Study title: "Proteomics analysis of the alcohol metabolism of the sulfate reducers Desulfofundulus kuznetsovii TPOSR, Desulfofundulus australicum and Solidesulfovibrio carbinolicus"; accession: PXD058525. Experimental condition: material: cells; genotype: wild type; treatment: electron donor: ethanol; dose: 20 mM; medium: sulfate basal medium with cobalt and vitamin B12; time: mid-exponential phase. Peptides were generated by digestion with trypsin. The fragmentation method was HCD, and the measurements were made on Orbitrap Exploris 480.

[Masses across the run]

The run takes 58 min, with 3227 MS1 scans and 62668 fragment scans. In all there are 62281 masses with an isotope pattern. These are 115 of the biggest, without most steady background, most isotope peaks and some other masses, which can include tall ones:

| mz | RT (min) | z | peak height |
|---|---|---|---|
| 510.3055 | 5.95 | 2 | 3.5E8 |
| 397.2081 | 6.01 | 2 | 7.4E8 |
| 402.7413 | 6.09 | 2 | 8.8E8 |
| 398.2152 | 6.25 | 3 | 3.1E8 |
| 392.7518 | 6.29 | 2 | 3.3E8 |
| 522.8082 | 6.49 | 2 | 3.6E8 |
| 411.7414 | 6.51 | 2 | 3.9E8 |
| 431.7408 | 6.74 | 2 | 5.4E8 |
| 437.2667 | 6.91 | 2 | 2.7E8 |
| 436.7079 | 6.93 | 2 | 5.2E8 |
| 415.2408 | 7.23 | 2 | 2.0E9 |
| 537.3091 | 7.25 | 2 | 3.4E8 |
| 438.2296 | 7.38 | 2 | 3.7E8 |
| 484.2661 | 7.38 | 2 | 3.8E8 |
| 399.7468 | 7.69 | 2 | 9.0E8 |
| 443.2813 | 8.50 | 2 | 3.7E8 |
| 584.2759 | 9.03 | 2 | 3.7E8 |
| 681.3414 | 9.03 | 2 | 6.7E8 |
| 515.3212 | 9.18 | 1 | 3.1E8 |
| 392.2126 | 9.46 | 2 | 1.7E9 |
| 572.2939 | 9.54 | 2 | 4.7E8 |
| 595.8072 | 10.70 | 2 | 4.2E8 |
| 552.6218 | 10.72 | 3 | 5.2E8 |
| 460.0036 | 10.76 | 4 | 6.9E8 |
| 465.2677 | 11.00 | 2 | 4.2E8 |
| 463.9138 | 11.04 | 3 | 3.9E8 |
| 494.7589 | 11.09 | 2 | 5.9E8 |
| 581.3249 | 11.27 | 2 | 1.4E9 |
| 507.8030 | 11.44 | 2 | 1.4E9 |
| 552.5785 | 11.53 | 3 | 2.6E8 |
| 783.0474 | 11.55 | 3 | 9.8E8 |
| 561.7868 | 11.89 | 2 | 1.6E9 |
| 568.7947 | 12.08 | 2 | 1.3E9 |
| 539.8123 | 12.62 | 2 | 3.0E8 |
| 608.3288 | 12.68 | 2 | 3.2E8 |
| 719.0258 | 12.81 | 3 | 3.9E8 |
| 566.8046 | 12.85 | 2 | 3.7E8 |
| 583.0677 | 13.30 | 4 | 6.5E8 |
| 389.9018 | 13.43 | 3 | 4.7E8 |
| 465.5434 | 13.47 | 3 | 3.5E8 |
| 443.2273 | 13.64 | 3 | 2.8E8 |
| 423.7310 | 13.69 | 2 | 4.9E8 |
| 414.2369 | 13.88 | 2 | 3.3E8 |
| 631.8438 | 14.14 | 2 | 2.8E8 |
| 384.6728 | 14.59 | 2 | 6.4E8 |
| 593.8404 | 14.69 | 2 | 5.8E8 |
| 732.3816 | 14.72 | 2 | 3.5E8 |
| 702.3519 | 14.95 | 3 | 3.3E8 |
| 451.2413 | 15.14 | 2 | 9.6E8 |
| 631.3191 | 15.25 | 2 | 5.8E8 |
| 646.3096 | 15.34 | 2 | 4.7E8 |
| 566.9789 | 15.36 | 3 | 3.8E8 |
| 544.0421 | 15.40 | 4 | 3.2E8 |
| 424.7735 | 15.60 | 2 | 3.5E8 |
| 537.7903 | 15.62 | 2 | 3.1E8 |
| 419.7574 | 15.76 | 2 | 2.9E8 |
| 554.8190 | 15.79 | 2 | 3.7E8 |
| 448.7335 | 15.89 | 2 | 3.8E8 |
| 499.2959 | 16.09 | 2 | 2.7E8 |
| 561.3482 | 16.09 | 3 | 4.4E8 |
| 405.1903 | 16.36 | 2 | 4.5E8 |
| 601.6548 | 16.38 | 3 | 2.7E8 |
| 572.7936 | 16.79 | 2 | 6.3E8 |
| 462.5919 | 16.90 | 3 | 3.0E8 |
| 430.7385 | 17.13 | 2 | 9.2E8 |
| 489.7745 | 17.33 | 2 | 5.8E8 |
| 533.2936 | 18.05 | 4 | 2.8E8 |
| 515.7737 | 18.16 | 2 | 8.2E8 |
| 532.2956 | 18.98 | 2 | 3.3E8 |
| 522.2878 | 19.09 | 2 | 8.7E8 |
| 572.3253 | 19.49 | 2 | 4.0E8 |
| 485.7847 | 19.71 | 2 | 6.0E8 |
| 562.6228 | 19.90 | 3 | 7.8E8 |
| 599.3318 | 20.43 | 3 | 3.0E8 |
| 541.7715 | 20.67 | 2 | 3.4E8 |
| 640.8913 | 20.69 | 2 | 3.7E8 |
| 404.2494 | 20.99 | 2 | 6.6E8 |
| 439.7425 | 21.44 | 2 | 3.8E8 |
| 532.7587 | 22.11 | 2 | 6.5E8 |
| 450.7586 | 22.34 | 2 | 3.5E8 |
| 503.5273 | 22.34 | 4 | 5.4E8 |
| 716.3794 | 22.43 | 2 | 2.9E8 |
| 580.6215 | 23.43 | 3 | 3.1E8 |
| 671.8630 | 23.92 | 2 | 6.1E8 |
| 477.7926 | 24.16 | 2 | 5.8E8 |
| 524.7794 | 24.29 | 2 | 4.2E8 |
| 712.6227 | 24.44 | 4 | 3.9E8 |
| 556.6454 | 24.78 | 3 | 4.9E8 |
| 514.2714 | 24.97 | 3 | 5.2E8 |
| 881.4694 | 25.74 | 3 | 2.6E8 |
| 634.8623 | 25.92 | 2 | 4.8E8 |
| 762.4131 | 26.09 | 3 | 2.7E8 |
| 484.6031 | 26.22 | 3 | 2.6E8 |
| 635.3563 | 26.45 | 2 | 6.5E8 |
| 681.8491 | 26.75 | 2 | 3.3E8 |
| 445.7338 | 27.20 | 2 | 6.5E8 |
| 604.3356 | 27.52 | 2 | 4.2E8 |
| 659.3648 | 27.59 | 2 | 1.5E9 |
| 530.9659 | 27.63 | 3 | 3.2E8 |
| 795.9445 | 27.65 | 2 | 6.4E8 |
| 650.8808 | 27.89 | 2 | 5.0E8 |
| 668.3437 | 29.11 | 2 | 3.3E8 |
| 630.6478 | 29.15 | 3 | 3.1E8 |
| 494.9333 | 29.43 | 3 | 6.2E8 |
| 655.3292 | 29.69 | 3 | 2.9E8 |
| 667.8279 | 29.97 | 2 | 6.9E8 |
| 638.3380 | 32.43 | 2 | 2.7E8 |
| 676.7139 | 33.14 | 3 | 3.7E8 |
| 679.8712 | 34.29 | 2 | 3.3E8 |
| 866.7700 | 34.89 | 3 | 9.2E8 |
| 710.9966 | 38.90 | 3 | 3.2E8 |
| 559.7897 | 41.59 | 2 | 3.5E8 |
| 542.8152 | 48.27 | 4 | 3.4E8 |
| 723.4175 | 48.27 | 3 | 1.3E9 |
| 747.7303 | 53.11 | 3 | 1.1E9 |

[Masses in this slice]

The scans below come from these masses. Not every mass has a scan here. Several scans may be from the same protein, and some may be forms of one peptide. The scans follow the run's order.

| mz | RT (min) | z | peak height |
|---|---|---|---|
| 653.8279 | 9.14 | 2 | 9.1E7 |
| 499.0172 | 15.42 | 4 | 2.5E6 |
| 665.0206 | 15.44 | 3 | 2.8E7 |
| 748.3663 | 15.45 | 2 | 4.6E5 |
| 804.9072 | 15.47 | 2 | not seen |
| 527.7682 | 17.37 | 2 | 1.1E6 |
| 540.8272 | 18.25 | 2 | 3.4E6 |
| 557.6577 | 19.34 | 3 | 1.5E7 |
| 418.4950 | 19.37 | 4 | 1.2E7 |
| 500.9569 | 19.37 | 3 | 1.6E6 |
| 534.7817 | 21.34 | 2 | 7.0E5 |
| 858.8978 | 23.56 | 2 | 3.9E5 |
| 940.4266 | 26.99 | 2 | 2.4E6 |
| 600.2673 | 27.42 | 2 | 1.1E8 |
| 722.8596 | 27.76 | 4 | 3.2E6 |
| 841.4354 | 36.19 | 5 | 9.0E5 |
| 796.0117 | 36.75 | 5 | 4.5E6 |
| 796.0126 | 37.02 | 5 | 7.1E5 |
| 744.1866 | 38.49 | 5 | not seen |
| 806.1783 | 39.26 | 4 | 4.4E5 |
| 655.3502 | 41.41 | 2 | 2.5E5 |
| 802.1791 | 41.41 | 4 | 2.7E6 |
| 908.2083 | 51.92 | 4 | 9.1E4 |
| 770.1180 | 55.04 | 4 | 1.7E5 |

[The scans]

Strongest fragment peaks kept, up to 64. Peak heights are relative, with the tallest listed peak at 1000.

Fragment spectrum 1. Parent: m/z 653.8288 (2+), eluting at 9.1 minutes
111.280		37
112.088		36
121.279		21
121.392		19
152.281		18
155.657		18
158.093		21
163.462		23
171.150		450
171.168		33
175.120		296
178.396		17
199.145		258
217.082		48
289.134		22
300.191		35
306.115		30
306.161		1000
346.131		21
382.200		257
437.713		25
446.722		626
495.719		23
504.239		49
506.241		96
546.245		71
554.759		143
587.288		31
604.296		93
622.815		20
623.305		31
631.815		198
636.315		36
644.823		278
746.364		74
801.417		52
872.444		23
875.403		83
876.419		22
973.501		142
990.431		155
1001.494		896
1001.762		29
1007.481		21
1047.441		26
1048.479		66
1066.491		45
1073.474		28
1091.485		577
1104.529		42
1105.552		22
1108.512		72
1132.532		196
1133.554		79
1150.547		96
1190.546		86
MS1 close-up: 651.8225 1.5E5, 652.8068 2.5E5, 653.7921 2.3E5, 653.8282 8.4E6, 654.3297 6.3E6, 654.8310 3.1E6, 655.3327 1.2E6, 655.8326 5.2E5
Ions assigned: {"112.088": "R-NH3 immonium", "158.093": "y1-NH3", "171.150": "a2", "175.120": "y1", "199.145": "b2", "217.082": "int(TD)", "289.134": "y2-NH3", "300.191": "b3", "306.161": "y2", "382.200": "y6^2", "437.713": "y7-H2O^2", "446.722": "y7^2", "495.719": "y8-NH3^2", "504.239": "y8^2", "506.241": "y4", "546.245": "y9-NH3^2", "554.759": "y9^2", "604.296": "y10^2", "644.823": "prec-H2O^2", "746.364": "y6-NH3", "801.417": "b7", "872.444": "b8", "875.403": "y7-NH3", "973.501": "a9", "990.431": "y8-NH3", "1001.494": "b9", "1091.485": "y9-NH3", "1108.512": "y9", "1132.532": "b10", "1190.546": "y10-NH3"}
Sequences that fit:
  VVTDETRAEMR: 0.99
Source protein: Ketol-acid reductoisomerase (NADP(+)) (ilvC, A0A4P6I1G9, Solidesulfovibrio carbinolicus)

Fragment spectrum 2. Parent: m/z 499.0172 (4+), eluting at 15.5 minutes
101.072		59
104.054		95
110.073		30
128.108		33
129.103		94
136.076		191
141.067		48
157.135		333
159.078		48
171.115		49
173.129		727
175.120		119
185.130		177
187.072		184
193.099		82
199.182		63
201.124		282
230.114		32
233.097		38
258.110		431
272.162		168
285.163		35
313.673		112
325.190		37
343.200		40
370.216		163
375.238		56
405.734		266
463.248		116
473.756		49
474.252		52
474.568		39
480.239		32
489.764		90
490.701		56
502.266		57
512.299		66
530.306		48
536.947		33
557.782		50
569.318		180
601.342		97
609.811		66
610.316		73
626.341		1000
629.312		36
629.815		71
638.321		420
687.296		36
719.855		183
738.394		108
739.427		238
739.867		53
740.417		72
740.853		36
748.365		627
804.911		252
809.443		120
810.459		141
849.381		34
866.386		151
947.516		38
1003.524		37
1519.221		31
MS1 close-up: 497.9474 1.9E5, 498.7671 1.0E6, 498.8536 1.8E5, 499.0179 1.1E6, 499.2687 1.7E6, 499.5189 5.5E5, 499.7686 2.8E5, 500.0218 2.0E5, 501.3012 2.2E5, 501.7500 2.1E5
Ions assigned: {"101.072": "Q immonium", "110.073": "H immonium", "136.076": "Y immonium", "157.135": "int(AI-CO)", "171.115": "int(VA)", "173.129": "a2", "175.120": "y1", "185.130": "int(AI)", "201.124": "b2", "272.162": "b3", "473.756": "y8^2", "480.239": "y13^3", "502.266": "y9^2", "512.299": "y4-H2O", "530.306": "y4", "536.947": "y15^3", "557.782": "y10-NH3^2", "601.342": "y5", "609.811": "y11^2", "610.316": "y11^2 13C", "629.312": "y12-H2O^2", "629.815": "y12-NH3^2", "638.321": "y12^2", "719.855": "y13^2", "748.365": "y14^2", "804.911": "y15^2", "809.443": "y7", "1003.524": "y9"}
Sequences that fit:
  TVAIIGYGSQGHAHAQNLR: 0.99
Source protein: Ketol-acid reductoisomerase (NADP(+)) (ilvC, A0A4P6I1G9, Solidesulfovibrio carbinolicus)

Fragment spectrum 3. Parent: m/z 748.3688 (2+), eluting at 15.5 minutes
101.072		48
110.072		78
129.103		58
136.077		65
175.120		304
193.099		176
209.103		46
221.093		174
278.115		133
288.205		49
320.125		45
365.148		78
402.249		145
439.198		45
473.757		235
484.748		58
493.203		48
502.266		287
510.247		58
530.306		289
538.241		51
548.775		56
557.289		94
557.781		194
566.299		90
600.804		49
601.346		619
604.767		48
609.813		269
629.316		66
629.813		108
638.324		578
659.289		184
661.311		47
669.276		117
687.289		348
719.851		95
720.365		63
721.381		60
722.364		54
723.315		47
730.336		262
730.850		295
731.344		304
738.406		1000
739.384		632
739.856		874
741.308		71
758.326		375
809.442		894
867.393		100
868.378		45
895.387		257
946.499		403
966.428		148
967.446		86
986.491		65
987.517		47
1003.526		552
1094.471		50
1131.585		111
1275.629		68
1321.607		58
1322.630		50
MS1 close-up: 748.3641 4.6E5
Against scan 2, the neutral mass is about 497.32 Da lighter. Shared peaks include that scan's y5, y7, y8^2, y9, y9^2, y11^2, y12^2 and y13^2.
Ions assigned: {"101.072": "Q immonium", "110.072": "H immonium", "136.077": "Y immonium", "175.120": "y1", "193.099": "a2", "209.103": "int(HA)", "221.093": "b2", "278.115": "b3", "288.205": "y2", "365.148": "b4", "402.249": "y3", "473.757": "y8^2", "493.203": "b5", "502.266": "y9^2", "530.306": "y4", "557.781": "y10-NH3^2", "566.299": "y10^2", "600.804": "y11-H2O^2", "601.346": "y5", "604.767": "b12^2", "609.813": "y11^2", "629.316": "y12-H2O^2", "629.813": "y12-NH3^2", "638.324": "y12^2", "659.289": "a7", "661.311": "b13^2", "669.276": "b7-H2O", "687.289": "b7", "719.851": "y13^2", "721.381": "y6-NH3", "730.336": "a8", "738.406": "y6", "739.856": "prec-NH3^2", "741.308": "b8-NH3", "758.326": "b8", "809.442": "y7", "867.393": "a9", "895.387": "b9", "946.499": "y8", "966.428": "b10", "986.491": "y9-NH3", "1003.526": "y9", "1094.471": "b11", "1131.585": "y10", "1275.629": "y12", "1321.607": "b13"}
Sequences that fit:
  GYGSQGHAHAQNLR: 0.99
Source protein: Ketol-acid reductoisomerase (NADP(+)) (ilvC, A0A4P6I1G9, Solidesulfovibrio carbinolicus)

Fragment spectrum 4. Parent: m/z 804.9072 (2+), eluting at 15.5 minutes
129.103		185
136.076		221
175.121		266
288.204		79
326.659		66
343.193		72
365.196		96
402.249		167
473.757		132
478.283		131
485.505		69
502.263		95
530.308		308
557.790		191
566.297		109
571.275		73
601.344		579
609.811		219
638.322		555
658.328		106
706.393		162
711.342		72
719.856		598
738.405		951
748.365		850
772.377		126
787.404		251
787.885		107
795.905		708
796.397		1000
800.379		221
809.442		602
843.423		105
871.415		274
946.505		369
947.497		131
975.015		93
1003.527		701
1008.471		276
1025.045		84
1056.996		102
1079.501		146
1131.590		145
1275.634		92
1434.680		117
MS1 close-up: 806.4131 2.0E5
Relative to scan 3, this peptide measures about 113.08 Da heavier. The peaks in common include that scan's y9, y9^2, y10, y10^2, y11^2, y12, y12^2 and y13^2. Moved by the same mass: scan 3's b7 to 800.379 (b8 here), b8 to 871.415 (b9 here), b9 to 1008.471 (b10 here), b10 to 1079.501 (b11 here), b13 to 1434.680 (b14 here).
Ions assigned: {"136.076": "Y immonium", "175.121": "y1", "288.204": "y2", "402.249": "y3", "473.757": "y8^2", "502.263": "y9^2", "530.308": "y4", "557.790": "y10-NH3^2", "566.297": "y10^2", "601.344": "y5", "609.811": "y11^2", "638.322": "y12^2", "711.342": "y13-NH3^2", "719.856": "y13^2", "738.405": "y6", "748.365": "y14^2", "772.377": "a8", "795.905": "prec-H2O^2", "796.397": "prec-NH3^2", "800.379": "b8", "809.442": "y7", "871.415": "b9", "946.505": "y8", "1003.527": "y9", "1008.471": "b10", "1079.501": "b11", "1131.590": "y10", "1275.634": "y12", "1434.680": "b14"}
Sequences that fit:
  IGYGSQGHAHAQNLR: 0.99
Source protein: Ketol-acid reductoisomerase (NADP(+)) (ilvC, A0A4P6I1G9, Solidesulfovibrio carbinolicus)

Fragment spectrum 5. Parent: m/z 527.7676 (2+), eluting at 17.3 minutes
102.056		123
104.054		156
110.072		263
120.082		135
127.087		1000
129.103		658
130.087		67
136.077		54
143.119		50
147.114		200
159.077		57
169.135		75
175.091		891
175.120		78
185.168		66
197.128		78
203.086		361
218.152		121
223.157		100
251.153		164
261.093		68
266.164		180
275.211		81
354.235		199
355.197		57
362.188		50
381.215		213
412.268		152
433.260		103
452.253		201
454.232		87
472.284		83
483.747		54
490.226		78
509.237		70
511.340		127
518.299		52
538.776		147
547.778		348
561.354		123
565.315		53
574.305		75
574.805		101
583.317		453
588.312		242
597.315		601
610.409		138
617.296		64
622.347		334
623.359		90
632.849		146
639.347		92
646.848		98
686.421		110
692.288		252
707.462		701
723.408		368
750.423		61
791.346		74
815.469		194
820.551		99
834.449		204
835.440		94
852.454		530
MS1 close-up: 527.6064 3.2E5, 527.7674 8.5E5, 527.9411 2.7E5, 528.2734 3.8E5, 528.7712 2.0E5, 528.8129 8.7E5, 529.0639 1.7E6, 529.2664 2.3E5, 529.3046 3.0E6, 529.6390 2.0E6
Ions assigned: {"102.056": "E immonium", "104.054": "M immonium", "129.103": "y1-H2O", "130.087": "y1-NH3", "136.077": "Y immonium", "147.114": "y1", "175.091": "a2", "203.086": "b2", "218.152": "y2", "381.215": "y3", "452.253": "y4", "723.408": "y7", "852.454": "y8"}
Sequences that fit:
  AMETGLAYAK: 0.99
Source protein: Ketol-acid reductoisomerase (NADP(+)) (ilvC, A0A4P6I1G9, Solidesulfovibrio carbinolicus)

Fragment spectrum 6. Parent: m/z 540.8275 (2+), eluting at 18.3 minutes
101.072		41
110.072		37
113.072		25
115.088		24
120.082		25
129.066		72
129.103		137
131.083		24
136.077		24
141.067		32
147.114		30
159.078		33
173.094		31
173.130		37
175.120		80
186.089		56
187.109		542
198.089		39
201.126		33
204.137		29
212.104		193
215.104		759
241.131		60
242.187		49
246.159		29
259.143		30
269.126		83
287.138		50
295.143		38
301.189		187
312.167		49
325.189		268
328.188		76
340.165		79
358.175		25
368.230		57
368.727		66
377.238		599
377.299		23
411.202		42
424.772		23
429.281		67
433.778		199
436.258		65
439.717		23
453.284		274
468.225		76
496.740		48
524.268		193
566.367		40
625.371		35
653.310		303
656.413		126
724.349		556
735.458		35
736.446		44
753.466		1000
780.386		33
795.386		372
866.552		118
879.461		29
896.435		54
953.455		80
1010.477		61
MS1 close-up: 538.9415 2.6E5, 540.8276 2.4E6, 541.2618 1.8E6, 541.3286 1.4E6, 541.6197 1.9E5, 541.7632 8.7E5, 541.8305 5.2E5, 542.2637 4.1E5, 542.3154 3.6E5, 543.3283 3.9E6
Ions assigned: {"129.103": "y1-H2O", "147.114": "y1", "187.109": "a2", "204.137": "y2", "212.104": "int(PN)", "215.104": "b2", "242.187": "int(LK)", "301.189": "y3", "325.189": "int(LPN)", "328.188": "b3", "368.727": "y7-NH3^2", "377.238": "y7^2", "429.281": "y4", "433.778": "y8^2", "453.284": "int(PNLK)", "656.413": "y6", "736.446": "y7-NH3", "753.466": "y7", "866.552": "y8"}
Sequences that fit:
  DVLPNLKPGK: 0.99
Source protein: Ketol-acid reductoisomerase (NADP(+)) (ilvC, A0A4P6I1G9, Solidesulfovibrio carbinolicus)
Looks chimeric with: AGGTAAEFMAR (2+), giving b2 129.066, y1 175.120, b3 186.089, y2 246.159, b4 287.138, b5 358.175, y4 524.268, y5 653.310, y6 724.349, y7 795.386, y8 896.435, y9 953.455, y10 1010.477

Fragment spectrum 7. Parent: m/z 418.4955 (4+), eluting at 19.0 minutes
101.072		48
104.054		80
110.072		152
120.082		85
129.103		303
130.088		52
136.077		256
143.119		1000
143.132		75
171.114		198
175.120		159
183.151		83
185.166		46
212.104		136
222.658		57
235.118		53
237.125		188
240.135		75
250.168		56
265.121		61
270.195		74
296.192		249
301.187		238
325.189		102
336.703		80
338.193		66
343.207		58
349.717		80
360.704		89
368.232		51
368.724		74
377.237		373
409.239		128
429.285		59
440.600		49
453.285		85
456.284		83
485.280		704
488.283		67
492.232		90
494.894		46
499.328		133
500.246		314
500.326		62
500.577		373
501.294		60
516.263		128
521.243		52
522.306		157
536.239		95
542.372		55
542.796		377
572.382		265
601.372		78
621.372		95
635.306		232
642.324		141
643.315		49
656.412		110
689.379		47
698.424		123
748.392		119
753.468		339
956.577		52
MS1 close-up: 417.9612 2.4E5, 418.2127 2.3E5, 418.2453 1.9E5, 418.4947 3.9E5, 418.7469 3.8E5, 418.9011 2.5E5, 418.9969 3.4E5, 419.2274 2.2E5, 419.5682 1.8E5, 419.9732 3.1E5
Compared with scan 6, the neutral mass is about 590.31 Da heavier. The peaks in common include scan 6's y3, y4, y6, y7 and y7^2.
Ions assigned: {"129.103": "y1-H2O", "130.088": "y1-NH3", "136.077": "Y immonium", "143.119": "a2", "171.114": "b2", "301.187": "y3", "325.189": "int(LPN)", "368.724": "y7-NH3^2", "377.237": "y7^2", "429.285": "y4", "453.285": "int(PNLK)", "456.284": "int(KDVL)", "536.239": "int(YEKD)", "542.372": "y5", "656.412": "y6", "753.468": "y7"}
Sequences that fit:
  AVYEKDVLPNLKPGK: 0.90
Source protein: Ketol-acid reductoisomerase (NADP(+)) (ilvC, A0A4P6I1G9, Solidesulfovibrio carbinolicus)

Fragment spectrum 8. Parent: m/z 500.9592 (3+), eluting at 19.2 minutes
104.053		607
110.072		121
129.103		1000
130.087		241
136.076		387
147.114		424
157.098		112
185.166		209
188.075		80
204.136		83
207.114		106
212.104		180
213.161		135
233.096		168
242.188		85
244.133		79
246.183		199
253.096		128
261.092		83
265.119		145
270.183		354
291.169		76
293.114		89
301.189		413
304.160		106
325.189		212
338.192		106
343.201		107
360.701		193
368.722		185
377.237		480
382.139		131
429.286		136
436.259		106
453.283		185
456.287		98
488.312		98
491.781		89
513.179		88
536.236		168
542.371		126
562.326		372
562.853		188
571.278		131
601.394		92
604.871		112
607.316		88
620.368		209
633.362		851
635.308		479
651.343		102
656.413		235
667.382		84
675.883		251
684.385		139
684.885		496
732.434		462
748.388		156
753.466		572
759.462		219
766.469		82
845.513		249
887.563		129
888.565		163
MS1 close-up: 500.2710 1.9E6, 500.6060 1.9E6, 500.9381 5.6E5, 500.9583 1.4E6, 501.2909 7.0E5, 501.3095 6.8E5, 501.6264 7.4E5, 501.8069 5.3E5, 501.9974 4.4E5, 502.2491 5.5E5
Relative to scan 7, this peptide measures about 170.10 Da lighter. The two peak together, so the shorter may have broken off the longer in the ion source. Recurring here: scan 7's y3, y4, y5, y6, y7 and y7^2.
Ions assigned: {"129.103": "y1-H2O", "130.087": "y1-NH3", "136.076": "Y immonium", "147.114": "y1", "204.136": "y2", "265.119": "a2", "293.114": "b2", "301.189": "y3", "325.189": "int(LPN)", "343.201": "int(KDV)", "368.722": "y7-NH3^2", "377.237": "y7^2", "429.286": "y4", "453.283": "int(PNLK)", "456.287": "int(KDVL)", "536.236": "b4", "542.371": "y5", "604.871": "y11^2", "607.316": "a5", "635.308": "b5", "656.413": "y6", "748.388": "b6", "753.466": "y7"}
Sequences that fit:
  YEKDVLPNLKPGK: 0.90
Source protein: Ketol-acid reductoisomerase (NADP(+)) (ilvC, A0A4P6I1G9, Solidesulfovibrio carbinolicus)

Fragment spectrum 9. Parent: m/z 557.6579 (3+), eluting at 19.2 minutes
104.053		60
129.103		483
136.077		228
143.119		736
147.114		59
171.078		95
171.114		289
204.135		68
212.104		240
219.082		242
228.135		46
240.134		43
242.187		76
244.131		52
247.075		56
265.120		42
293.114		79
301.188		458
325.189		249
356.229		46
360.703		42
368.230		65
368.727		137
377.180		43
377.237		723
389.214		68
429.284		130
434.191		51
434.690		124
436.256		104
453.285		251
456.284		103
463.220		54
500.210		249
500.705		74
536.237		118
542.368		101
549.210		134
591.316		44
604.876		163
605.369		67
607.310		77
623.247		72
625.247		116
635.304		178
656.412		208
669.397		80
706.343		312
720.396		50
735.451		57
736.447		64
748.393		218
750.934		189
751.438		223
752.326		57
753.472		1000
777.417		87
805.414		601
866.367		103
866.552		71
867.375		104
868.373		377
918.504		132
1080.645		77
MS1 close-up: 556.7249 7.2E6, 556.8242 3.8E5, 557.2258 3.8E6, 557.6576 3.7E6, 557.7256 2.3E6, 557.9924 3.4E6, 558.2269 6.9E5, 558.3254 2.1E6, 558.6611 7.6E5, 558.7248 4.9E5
Same neutral mass as scan 7, in a different charge state and at about the same time. Shared peaks include that scan's b2, y3, y4, y5, y6, y7 and y7^2.
Ions assigned: {"129.103": "y1-H2O", "136.077": "Y immonium", "143.119": "a2", "147.114": "y1", "171.114": "b2", "204.135": "y2", "212.104": "int(PN)", "228.135": "int(NL)", "242.187": "int(LK)", "244.131": "int(KD)", "265.120": "int(YE-CO)", "293.114": "int(YE)", "301.188": "y3", "325.189": "int(LPN)", "356.229": "int(NLK)", "368.727": "y7-NH3^2", "377.237": "y7^2", "429.284": "y4", "453.285": "int(PNLK)", "456.284": "int(KDVL)", "463.220": "b4", "536.237": "int(YEKD)", "542.368": "y5", "591.316": "b5", "604.876": "y11^2", "656.412": "y6", "669.397": "y12^2", "706.343": "b6", "736.447": "y7-NH3", "750.934": "y13^2", "751.438": "y13^2 13C", "753.472": "y7", "777.417": "a7", "805.414": "b7", "866.552": "y8", "918.504": "b8", "1080.645": "y10"}
Sequences that fit:
  AVYEKDVLPNLKPGK: 0.99
Source protein: Ketol-acid reductoisomerase (NADP(+)) (ilvC, A0A4P6I1G9, Solidesulfovibrio carbinolicus)

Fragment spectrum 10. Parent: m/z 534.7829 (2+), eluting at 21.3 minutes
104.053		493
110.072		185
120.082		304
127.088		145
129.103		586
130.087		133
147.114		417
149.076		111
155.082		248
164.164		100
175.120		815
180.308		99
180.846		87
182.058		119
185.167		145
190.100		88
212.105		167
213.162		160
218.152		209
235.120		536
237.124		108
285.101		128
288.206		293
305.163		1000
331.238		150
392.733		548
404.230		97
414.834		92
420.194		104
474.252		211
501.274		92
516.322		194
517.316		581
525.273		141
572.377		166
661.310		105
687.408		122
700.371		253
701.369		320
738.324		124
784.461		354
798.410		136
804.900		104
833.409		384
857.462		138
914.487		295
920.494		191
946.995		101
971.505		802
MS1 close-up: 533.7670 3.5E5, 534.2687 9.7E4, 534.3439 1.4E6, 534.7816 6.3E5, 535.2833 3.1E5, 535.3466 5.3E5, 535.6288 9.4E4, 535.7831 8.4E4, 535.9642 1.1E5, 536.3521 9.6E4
Ions assigned: {"127.088": "a2", "129.103": "y1-H2O", "130.087": "y1-NH3", "147.114": "y1", "155.082": "b2", "212.105": "b3", "218.152": "y2", "331.238": "y3", "738.324": "b7", "833.409": "b8-H2O", "857.462": "y7", "914.487": "y8", "971.505": "y9"}
Sequences that fit:
  PGGPNWELAK: 0.99
Source protein: Ketol-acid reductoisomerase (NADP(+)) (ilvC, A0A4P6I1G9, Solidesulfovibrio carbinolicus)

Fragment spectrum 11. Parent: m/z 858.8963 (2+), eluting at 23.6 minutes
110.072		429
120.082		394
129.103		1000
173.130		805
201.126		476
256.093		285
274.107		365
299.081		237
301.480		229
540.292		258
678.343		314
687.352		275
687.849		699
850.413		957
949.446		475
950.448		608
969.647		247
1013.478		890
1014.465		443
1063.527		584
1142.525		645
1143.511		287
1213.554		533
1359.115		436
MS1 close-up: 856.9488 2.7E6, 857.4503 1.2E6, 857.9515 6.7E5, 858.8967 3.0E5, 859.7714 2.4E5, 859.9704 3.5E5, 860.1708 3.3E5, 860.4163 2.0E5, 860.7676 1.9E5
Ions assigned: {"173.130": "a2", "201.126": "b2", "850.413": "y8", "1013.478": "y9", "1142.525": "y10", "1213.554": "y11"}
Sequences that fit:
  SISDTAEYGDYVSGPR: 0.90
Source protein: Ketol-acid reductoisomerase (NADP(+)) (ilvC, A0A4P6I1G9, Solidesulfovibrio carbinolicus)

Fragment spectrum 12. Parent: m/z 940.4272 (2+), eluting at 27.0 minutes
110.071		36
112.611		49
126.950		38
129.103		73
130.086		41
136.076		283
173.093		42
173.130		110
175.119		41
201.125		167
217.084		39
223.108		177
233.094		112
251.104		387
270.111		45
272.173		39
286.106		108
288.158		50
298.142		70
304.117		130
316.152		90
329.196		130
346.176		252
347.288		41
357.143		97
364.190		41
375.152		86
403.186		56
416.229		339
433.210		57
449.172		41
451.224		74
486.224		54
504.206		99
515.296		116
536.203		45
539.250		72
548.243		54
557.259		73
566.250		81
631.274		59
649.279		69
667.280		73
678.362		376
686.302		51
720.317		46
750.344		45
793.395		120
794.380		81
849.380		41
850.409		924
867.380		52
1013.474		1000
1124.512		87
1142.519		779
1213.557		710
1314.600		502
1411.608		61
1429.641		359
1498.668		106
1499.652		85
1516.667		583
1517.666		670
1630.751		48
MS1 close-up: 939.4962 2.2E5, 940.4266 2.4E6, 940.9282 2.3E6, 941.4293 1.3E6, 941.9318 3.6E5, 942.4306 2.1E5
Relative to scan 11, the neutral mass is about 163.06 Da heavier. The peaks in common include scan 11's y8, y9, y10 and y11. Shifted by that mass: scan 11's b2 to 364.190 (b3 here).
Ions assigned: {"136.076": "Y immonium", "173.093": "int(TA)", "173.130": "int(SI-CO)", "175.119": "y1", "201.125": "int(SI)", "217.084": "int(DT)", "223.108": "a2", "233.094": "b2-H2O", "251.104": "b2", "272.173": "y2", "286.106": "int(SDT-H2O)", "288.158": "int(SIS)", "298.142": "int(ISD-H2O)", "304.117": "int(SDT)", "316.152": "int(ISD)", "329.196": "y3", "346.176": "b3-H2O", "364.190": "b3", "375.152": "int(SDTA)", "403.186": "int(SISD)", "416.229": "y4", "433.210": "b4-H2O", "451.224": "b4", "515.296": "y5", "548.243": "b5-H2O", "566.250": "b5", "678.362": "y6", "720.317": "b7-H2O", "793.395": "y7", "850.409": "y8", "867.380": "b8", "1013.474": "y9", "1124.512": "y10-H2O", "1142.519": "y10", "1213.557": "y11", "1314.600": "y12", "1411.608": "y13-H2O", "1429.641": "y13", "1498.668": "y14-H2O", "1499.652": "y14-NH3", "1516.667": "y14", "1517.666": "y14 13C"}
Sequences that fit:
  YSISDTAEYGDYVSGPR: 0.99
Source protein: Ketol-acid reductoisomerase (NADP(+)) (ilvC, A0A4P6I1G9, Solidesulfovibrio carbinolicus)

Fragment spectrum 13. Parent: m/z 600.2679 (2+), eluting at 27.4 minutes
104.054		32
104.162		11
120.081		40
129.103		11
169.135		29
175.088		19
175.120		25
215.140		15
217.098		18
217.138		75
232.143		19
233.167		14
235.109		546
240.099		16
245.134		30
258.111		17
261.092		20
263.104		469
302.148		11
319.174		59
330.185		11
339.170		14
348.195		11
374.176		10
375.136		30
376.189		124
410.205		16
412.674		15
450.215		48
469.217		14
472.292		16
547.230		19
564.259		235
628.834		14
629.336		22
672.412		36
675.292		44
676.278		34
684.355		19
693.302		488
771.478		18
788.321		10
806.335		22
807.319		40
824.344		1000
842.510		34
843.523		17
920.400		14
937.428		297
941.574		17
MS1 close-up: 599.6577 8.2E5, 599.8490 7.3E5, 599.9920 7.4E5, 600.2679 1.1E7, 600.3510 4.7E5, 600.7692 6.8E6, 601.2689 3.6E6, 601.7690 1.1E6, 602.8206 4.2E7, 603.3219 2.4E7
Ions assigned: {"104.054": "M immonium", "120.081": "F immonium", "175.120": "y1", "217.138": "int(IM-CO)", "232.143": "y2", "235.109": "a2", "245.134": "int(IM)", "261.092": "int(ME)", "263.104": "b2", "302.148": "y3-NH3", "319.174": "y3", "348.195": "a3", "374.176": "int(IME)", "375.136": "int(MEN)", "376.189": "b3", "412.674": "y7^2", "450.215": "y4", "469.217": "y8^2", "547.230": "y5-NH3", "564.259": "y5", "675.292": "y6-H2O", "676.278": "y6-NH3", "693.302": "y6", "806.335": "y7-H2O", "807.319": "y7-NH3", "824.344": "y7", "920.400": "y8-NH3", "937.428": "y8"}
Sequences that fit:
  DFIMENMSGR: 0.99
Source protein: Ketol-acid reductoisomerase (NADP(+)) (ilvC, A0A4P6I1G9, Solidesulfovibrio carbinolicus)

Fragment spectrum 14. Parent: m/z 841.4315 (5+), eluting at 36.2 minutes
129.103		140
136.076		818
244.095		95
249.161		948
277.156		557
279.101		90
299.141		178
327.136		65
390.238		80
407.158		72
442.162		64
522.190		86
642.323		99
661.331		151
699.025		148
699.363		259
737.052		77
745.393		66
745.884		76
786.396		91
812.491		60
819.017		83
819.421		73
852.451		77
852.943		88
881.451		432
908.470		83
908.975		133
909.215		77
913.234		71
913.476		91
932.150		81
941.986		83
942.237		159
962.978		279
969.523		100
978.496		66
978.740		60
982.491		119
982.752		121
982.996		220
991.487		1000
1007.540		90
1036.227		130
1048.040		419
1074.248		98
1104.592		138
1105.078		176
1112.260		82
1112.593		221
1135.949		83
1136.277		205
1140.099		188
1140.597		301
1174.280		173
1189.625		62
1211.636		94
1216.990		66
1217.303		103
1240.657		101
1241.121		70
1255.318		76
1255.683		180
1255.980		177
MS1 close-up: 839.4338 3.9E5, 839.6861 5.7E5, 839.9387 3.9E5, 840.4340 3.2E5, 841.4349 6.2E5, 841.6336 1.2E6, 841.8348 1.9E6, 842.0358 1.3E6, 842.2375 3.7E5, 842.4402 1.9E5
Ions assigned: {"129.103": "y1-H2O", "136.076": "Y immonium", "244.095": "int(DQ)", "249.161": "a2", "277.156": "b2", "279.101": "int(YD)", "299.141": "int(YY-CO)", "327.136": "int(YY)", "390.238": "y4", "407.158": "int(YDQ)", "442.162": "int(YYD)", "522.190": "int(YDQD)", "642.323": "y18^3", "661.331": "y19^3", "699.025": "y20^3", "699.363": "y20^3 13C", "745.393": "y14^2", "852.943": "y16^2", "881.451": "y17^2", "962.978": "b17^2", "969.523": "y28^3", "982.491": "y19-H2O^2", "982.996": "y19-NH3^2", "991.487": "y19^2", "1036.227": "y30^3", "1048.040": "y20^2", "1104.592": "y21^2", "1112.260": "y32^3", "1112.593": "y32^3 13C", "1135.949": "y33^3", "1136.277": "y33^3 13C", "1140.099": "b21^2", "1140.597": "b21^2 13C", "1174.280": "y34^3", "1189.625": "y23^2", "1216.990": "y35^3", "1241.121": "b23-H2O^2", "1255.318": "y36^3"}
Sequences that fit:
  IYYDQDADLSLLADKTVAIIGYGSQGHAHAQNLRDSGVK: 0.90
Source protein: Ketol-acid reductoisomerase (NADP(+)) (ilvC, A0A4P6I1G9, Solidesulfovibrio carbinolicus)

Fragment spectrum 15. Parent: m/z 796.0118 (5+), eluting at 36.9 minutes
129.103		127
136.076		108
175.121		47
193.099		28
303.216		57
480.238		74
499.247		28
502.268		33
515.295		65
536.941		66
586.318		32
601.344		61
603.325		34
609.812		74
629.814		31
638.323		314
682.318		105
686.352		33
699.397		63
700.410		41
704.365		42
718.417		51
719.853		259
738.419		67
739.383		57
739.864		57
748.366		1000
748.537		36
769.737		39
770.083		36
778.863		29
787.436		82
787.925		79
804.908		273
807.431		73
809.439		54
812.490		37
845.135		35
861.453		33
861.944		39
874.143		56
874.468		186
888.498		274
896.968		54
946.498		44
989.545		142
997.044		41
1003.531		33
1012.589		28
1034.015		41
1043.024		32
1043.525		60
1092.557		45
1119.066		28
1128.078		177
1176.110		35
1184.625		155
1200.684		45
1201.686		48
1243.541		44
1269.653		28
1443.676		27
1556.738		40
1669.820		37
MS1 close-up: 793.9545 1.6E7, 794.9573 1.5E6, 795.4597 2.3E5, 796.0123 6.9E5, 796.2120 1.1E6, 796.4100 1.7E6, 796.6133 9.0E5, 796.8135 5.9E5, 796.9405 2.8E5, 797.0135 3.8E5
Relative to scan 2, this peptide measures about 1982.98 Da heavier. Recurring here: scan 2's y9^2, y11^2, y12^2, y13^2, y13^3, y14^2, y15^2 and y15^3.
Ions assigned: {"136.076": "Y immonium", "175.121": "y1", "480.238": "y13^3", "499.247": "y14^3", "502.268": "y9^2", "536.941": "y15^3", "601.344": "y5", "609.812": "y11^2", "629.814": "y12-NH3^2", "638.323": "y12^2", "682.318": "b5-NH3", "719.853": "y13^2", "739.864": "y14-NH3^2", "748.366": "y14^2", "769.737": "y22^3", "778.863": "b13^2", "804.908": "y15^2", "807.431": "y23^3", "809.439": "y7", "845.135": "y24^3", "861.453": "y16^2", "861.944": "b15-H2O^2", "874.143": "y25^3", "896.968": "y17^2", "946.498": "y8", "997.044": "y19^2", "1003.531": "y9", "1034.015": "b18-H2O^2", "1043.024": "b18^2", "1043.525": "b18^2 13C", "1092.557": "b19^2", "1119.066": "b20-H2O^2", "1128.078": "b20^2", "1176.110": "b21-NH3^2", "1184.625": "b21^2", "1243.541": "b10", "1269.653": "b23^2", "1443.676": "b12", "1556.738": "b13", "1669.820": "b14"}
Sequences that fit:
  MKIYYDQDADLSLLADKTVAIIGYGSQGHAHAQNLR: 0.98
Source protein: Ketol-acid reductoisomerase (NADP(+)) (ilvC, A0A4P6I1G9, Solidesulfovibrio carbinolicus)

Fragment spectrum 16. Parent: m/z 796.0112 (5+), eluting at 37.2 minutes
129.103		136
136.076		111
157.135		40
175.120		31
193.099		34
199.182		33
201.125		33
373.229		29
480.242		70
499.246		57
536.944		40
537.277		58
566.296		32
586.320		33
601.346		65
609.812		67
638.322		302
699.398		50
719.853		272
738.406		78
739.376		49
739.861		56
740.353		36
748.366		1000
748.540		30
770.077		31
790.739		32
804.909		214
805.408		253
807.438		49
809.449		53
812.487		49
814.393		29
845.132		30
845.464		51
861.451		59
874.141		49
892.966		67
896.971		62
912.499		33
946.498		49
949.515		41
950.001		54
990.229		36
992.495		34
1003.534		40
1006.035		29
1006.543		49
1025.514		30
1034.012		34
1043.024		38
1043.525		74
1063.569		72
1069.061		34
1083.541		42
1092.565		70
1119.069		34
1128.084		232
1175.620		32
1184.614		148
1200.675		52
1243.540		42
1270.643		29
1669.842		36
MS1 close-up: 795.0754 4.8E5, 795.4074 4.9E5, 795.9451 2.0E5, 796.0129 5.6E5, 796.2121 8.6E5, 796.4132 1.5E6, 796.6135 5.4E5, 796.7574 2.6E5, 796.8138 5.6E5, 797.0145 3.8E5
The same precursor as scan 15 and at about the same time. Shared peaks include that scan's y14^3, y15^2, y15^3, y16^2, y17^2, y23^3, y24^3 and y25^3.
Ions assigned: {"136.076": "Y immonium", "175.120": "y1", "201.125": "int(LS)", "373.229": "b3", "480.242": "y13^3", "499.246": "y14^3", "536.944": "y15^3", "537.277": "y15^3 13C", "566.296": "y10^2", "601.346": "y5", "609.812": "y11^2", "638.322": "y12^2", "719.853": "y13^2", "738.406": "y6", "739.861": "y14-NH3^2", "748.366": "y14^2", "804.909": "y15^2", "805.408": "y15^2 13C", "807.438": "y23^3", "809.449": "y7", "814.393": "b6", "845.132": "y24^3", "845.464": "y24^3 13C", "861.451": "y16^2", "874.141": "y25^3", "896.971": "y17^2", "946.498": "y8", "992.495": "b17^2", "1003.534": "y9", "1034.012": "b18-H2O^2", "1043.024": "b18^2", "1043.525": "b18^2 13C", "1083.541": "b19-H2O^2", "1092.565": "b19^2", "1119.069": "b20-H2O^2", "1128.084": "b20^2", "1175.620": "b21-H2O^2", "1184.614": "b21^2", "1243.540": "b10", "1669.842": "b14"}
Sequences that fit:
  MKIYYDQDADLSLLADKTVAIIGYGSQGHAHAQNLR: 0.98
Source protein: Ketol-acid reductoisomerase (NADP(+)) (ilvC, A0A4P6I1G9, Solidesulfovibrio carbinolicus)

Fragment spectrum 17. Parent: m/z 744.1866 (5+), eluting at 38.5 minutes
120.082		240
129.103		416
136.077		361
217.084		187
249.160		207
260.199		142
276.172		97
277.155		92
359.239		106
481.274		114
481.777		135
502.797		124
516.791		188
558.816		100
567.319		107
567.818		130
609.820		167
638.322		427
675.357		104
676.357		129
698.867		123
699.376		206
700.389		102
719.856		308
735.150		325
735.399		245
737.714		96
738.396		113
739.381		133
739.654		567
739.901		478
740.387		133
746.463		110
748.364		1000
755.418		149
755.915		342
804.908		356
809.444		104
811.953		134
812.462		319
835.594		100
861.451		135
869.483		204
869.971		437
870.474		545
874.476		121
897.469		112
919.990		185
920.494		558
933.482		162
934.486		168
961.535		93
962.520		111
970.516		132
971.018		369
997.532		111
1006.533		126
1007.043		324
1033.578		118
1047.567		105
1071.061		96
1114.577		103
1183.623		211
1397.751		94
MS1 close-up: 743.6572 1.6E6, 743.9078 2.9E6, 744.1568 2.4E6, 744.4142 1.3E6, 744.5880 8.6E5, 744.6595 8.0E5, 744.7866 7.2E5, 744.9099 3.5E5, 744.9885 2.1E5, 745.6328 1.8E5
Compared with scan 16, this peptide measures about 259.12 Da lighter. Shared peaks include scan 16's y6, y7, y12^2, y13^2, y14^2, y15^2 and y16^2.
Ions assigned: {"136.077": "Y immonium", "249.160": "a2", "277.155": "b2", "638.322": "y12^2", "719.856": "y13^2", "738.396": "y6", "748.364": "y14^2", "804.908": "y15^2", "809.444": "y7", "861.451": "y16^2"}
Sequences that fit:
  IYYDQDADLSLLADKTVAIIGYGSQGHAHAQNLR: 0.90
Source protein: Ketol-acid reductoisomerase (NADP(+)) (ilvC, A0A4P6I1G9, Solidesulfovibrio carbinolicus)

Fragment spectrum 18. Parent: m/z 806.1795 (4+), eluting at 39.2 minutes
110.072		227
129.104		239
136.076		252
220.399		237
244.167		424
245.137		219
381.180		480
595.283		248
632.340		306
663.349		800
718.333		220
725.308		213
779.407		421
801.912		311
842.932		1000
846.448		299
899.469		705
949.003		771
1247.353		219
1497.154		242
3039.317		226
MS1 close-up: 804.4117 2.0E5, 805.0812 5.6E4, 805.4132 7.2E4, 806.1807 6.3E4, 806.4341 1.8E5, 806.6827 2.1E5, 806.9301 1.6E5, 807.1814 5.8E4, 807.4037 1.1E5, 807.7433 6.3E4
Ions assigned: {"110.072": "H immonium", "129.104": "y1-H2O", "244.167": "y2", "245.137": "b2", "381.180": "int(PPAD)", "632.340": "y6", "663.349": "y13^2", "801.912": "prec-NH3^4", "842.932": "b14^2", "846.448": "y8", "899.469": "b15^2", "949.003": "b16^2"}
Sequences that fit:
  MLLFAHGFNIHFQQIVPPADVDVAM[Oxidation]VAPK: 0.60
Source protein: Ketol-acid reductoisomerase (NADP(+)) (ilvC, A0A4P6I1G9, Solidesulfovibrio carbinolicus), if the peptide is right

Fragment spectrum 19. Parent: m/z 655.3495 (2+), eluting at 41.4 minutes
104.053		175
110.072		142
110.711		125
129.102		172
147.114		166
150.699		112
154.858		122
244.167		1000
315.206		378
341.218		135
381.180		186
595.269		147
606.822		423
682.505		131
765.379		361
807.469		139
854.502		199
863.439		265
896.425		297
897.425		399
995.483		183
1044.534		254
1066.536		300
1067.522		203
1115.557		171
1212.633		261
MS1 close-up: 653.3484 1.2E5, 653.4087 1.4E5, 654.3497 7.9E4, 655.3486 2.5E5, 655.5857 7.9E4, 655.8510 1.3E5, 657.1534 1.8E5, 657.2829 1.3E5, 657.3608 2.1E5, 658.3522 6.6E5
Ions assigned: {"104.053": "M immonium", "129.102": "y1-H2O", "147.114": "y1", "244.167": "y2", "315.206": "y3", "381.180": "b4", "595.269": "b6", "606.822": "y12^2", "765.379": "b8", "896.425": "b9", "995.483": "b10", "1044.534": "y10", "1066.536": "b11", "1115.557": "y11", "1212.633": "y12"}
Sequences that fit:
  PPADVDVAMVAPK: 0.99
Source protein: Ketol-acid reductoisomerase (NADP(+)) (ilvC, A0A4P6I1G9, Solidesulfovibrio carbinolicus)

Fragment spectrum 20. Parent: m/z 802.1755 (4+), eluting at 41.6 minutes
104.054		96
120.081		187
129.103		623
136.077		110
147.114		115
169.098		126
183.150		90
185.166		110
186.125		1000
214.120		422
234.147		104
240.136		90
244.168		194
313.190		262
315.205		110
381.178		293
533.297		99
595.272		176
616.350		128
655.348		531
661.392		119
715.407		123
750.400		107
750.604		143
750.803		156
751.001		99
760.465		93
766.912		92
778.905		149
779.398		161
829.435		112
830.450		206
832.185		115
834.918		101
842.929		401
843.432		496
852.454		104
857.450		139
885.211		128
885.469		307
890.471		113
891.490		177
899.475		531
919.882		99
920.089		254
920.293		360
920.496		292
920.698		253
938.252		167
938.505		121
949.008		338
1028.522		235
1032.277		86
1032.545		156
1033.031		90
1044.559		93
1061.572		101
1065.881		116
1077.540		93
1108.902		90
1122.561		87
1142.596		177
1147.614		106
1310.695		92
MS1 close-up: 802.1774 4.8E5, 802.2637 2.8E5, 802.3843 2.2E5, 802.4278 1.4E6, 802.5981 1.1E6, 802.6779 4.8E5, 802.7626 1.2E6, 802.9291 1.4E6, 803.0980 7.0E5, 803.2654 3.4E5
Relative to scan 19, this peptide measures about 1895.99 Da heavier. The two peak together, so the shorter may have broken off the longer in the ion source. The peaks in common include that scan's y1, y2 and y3.
Ions assigned: {"104.054": "M immonium", "120.081": "F immonium", "129.103": "y1-H2O", "147.114": "y1", "244.168": "y2", "315.205": "y3", "381.178": "int(PPAD)", "595.272": "int(PPADVD)", "616.350": "y6", "655.348": "y13^2", "778.905": "b13^2", "830.450": "y8", "842.929": "b14^2", "843.432": "b14^2 13C", "890.471": "b15-H2O^2", "899.475": "b15^2", "949.008": "b16^2", "1044.559": "y10"}
Sequences that fit:
  MLLFAHGFNIHFQQIVPPADVDVAMVAPK: 0.90
Source protein: Ketol-acid reductoisomerase (NADP(+)) (ilvC, A0A4P6I1G9, Solidesulfovibrio carbinolicus)

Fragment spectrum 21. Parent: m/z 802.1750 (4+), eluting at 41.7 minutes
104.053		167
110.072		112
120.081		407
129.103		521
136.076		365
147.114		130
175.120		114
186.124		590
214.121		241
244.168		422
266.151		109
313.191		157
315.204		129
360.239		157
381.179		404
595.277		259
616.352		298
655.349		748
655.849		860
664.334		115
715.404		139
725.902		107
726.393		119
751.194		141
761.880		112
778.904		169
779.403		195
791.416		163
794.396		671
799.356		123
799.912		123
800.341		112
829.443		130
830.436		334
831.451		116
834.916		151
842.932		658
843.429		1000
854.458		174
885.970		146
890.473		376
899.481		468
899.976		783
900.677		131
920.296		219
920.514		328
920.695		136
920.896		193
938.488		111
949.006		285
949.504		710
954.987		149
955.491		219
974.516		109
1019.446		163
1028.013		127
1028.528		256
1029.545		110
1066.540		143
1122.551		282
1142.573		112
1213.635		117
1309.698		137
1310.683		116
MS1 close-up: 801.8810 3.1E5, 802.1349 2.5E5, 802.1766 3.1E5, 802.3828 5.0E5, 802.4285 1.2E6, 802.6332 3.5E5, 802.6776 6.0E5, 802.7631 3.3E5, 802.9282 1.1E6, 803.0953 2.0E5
The same precursor as scan 20 and at about the same time. The peaks in common include scan 20's b15^2, b16^2, y1, y2, y3, y6, y8 and y13^2.
Ions assigned: {"104.053": "M immonium", "110.072": "H immonium", "120.081": "F immonium", "129.103": "y1-H2O", "147.114": "y1", "244.168": "y2", "266.151": "int(PPA)", "315.204": "y3", "381.179": "int(PPAD)", "595.277": "int(PPADVD)", "616.352": "y6", "655.349": "y13^2", "655.849": "y13^2 13C", "778.904": "b13^2", "779.403": "b13^2 13C", "830.436": "y8", "842.932": "b14^2", "843.429": "b14^2 13C", "890.473": "b15-H2O^2", "899.481": "b15^2", "899.976": "b15^2 13C", "949.006": "b16^2", "1309.698": "y13"}
Sequences that fit:
  MLLFAHGFNIHFQQIVPPADVDVAMVAPK: 0.90
Source protein: Ketol-acid reductoisomerase (NADP(+)) (ilvC, A0A4P6I1G9, Solidesulfovibrio carbinolicus)

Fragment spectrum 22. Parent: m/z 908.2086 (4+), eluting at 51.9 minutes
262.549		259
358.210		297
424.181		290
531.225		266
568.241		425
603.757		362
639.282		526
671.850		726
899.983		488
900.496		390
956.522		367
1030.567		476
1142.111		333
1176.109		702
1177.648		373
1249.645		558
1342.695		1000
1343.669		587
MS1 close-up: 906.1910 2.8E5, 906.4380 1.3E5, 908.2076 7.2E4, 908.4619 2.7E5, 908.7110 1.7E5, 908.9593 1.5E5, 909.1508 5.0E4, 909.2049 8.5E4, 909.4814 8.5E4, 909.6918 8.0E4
Ions assigned: {"531.225": "b5-H2O", "671.850": "y11^2", "899.983": "y15^2", "956.522": "y16^2", "1342.695": "y11"}
Sequences that fit:
  ENGFTPMSAAEAAAAADLIMILVPDQHQKAVYEK: 0.60
Source protein: Ketol-acid reductoisomerase (NADP(+)) (ilvC, A0A4P6I1G9, Solidesulfovibrio carbinolicus), if the peptide is right

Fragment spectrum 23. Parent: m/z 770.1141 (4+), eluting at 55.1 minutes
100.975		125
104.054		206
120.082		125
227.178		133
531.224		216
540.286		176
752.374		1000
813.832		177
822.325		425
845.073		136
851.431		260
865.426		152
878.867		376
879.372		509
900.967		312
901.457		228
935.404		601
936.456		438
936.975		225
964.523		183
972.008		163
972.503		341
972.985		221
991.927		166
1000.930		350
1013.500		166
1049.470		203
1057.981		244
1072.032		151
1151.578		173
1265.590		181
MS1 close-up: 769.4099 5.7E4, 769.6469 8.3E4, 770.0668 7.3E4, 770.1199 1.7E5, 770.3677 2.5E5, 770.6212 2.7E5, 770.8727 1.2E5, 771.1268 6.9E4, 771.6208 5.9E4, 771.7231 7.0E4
Ions assigned: {"104.054": "M immonium", "120.082": "F immonium", "227.178": "int(LI)", "531.224": "b5-H2O", "540.286": "y4", "752.374": "y6", "851.431": "y7", "865.426": "y15^2", "900.967": "y16^2", "935.404": "b9", "936.456": "y17^2", "964.523": "y8", "972.008": "y18^2", "972.503": "y18^2 13C", "1072.032": "y20^2"}
Sequences that fit:
  ENGFTPMSAAEAAAAADLIMILVPDQHQK plus a calcium ion in place of two protons (+37.947 Da), site not determined: 0.40
Source protein: Ketol-acid reductoisomerase (NADP(+)) (ilvC, A0A4P6I1G9, Solidesulfovibrio carbinolicus), if the peptide is right

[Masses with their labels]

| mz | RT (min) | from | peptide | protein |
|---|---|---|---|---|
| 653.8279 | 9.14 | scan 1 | VVTDETRAEMR | ilvC |
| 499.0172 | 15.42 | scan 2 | TVAIIGYGSQGHAHAQNLR | ilvC |
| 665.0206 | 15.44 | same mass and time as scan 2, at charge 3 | TVAIIGYGSQGHAHAQNLR | ilvC |
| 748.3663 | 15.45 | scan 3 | GYGSQGHAHAQNLR | ilvC |
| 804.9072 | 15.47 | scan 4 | IGYGSQGHAHAQNLR | ilvC |
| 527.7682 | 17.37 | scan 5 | AMETGLAYAK | ilvC |
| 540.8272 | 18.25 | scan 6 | DVLPNLKPGK | ilvC |
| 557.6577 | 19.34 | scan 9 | AVYEKDVLPNLKPGK | ilvC |
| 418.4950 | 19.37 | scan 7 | AVYEKDVLPNLKPGK | ilvC |
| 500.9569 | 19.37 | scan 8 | YEKDVLPNLKPGK | ilvC |
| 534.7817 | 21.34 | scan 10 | PGGPNWELAK | ilvC |
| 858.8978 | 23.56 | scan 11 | SISDTAEYGDYVSGPR | ilvC |
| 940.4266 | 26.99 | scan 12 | YSISDTAEYGDYVSGPR | ilvC |
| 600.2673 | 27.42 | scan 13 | DFIMENMSGR | ilvC |
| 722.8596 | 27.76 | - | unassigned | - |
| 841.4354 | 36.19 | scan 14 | IYYDQDADLSLLADKTVAIIGYGSQGHAHAQNLRDSGVK | ilvC |
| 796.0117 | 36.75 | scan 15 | MKIYYDQDADLSLLADKTVAIIGYGSQGHAHAQNLR | ilvC |
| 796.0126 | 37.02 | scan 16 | MKIYYDQDADLSLLADKTVAIIGYGSQGHAHAQNLR | ilvC |
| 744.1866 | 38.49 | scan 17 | IYYDQDADLSLLADKTVAIIGYGSQGHAHAQNLR | ilvC |
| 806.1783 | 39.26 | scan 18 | MLLFAHGFNIHFQQIVPPADVDVAM[Oxidation]VAPK (uncertain) | ilvC, if the peptide is right |
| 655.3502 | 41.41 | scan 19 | PPADVDVAMVAPK | ilvC |
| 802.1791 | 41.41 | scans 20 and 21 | MLLFAHGFNIHFQQIVPPADVDVAMVAPK | ilvC |
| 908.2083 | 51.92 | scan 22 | ENGFTPMSAAEAAAAADLIMILVPDQHQKAVYEK (uncertain) | ilvC, if the peptide is right |
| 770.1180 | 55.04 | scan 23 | ENGFTPMSAAEAAAAADLIMILVPDQHQK plus a calcium ion in place of two protons (+37.947 Da), site not determined (only a guess) | ilvC, if the peptide is right |

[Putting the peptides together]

- Scans 1, 2, 3, 4, 5, 6, 7, 8, 9, 10, 11, 12, 13, 14, 15, 16, 17, 19, 20 and 21: 17 peptides of Ketol-acid reductoisomerase (NADP(+)) (ilvC, A0A4P6I1G9, Solidesulfovibrio carbinolicus). These scans cover residues 1-41, 48-57, 87-130, 160-169, 248-275 and 289-298 of its 329 residues. Scans 18, 22 and 23 may belong here too.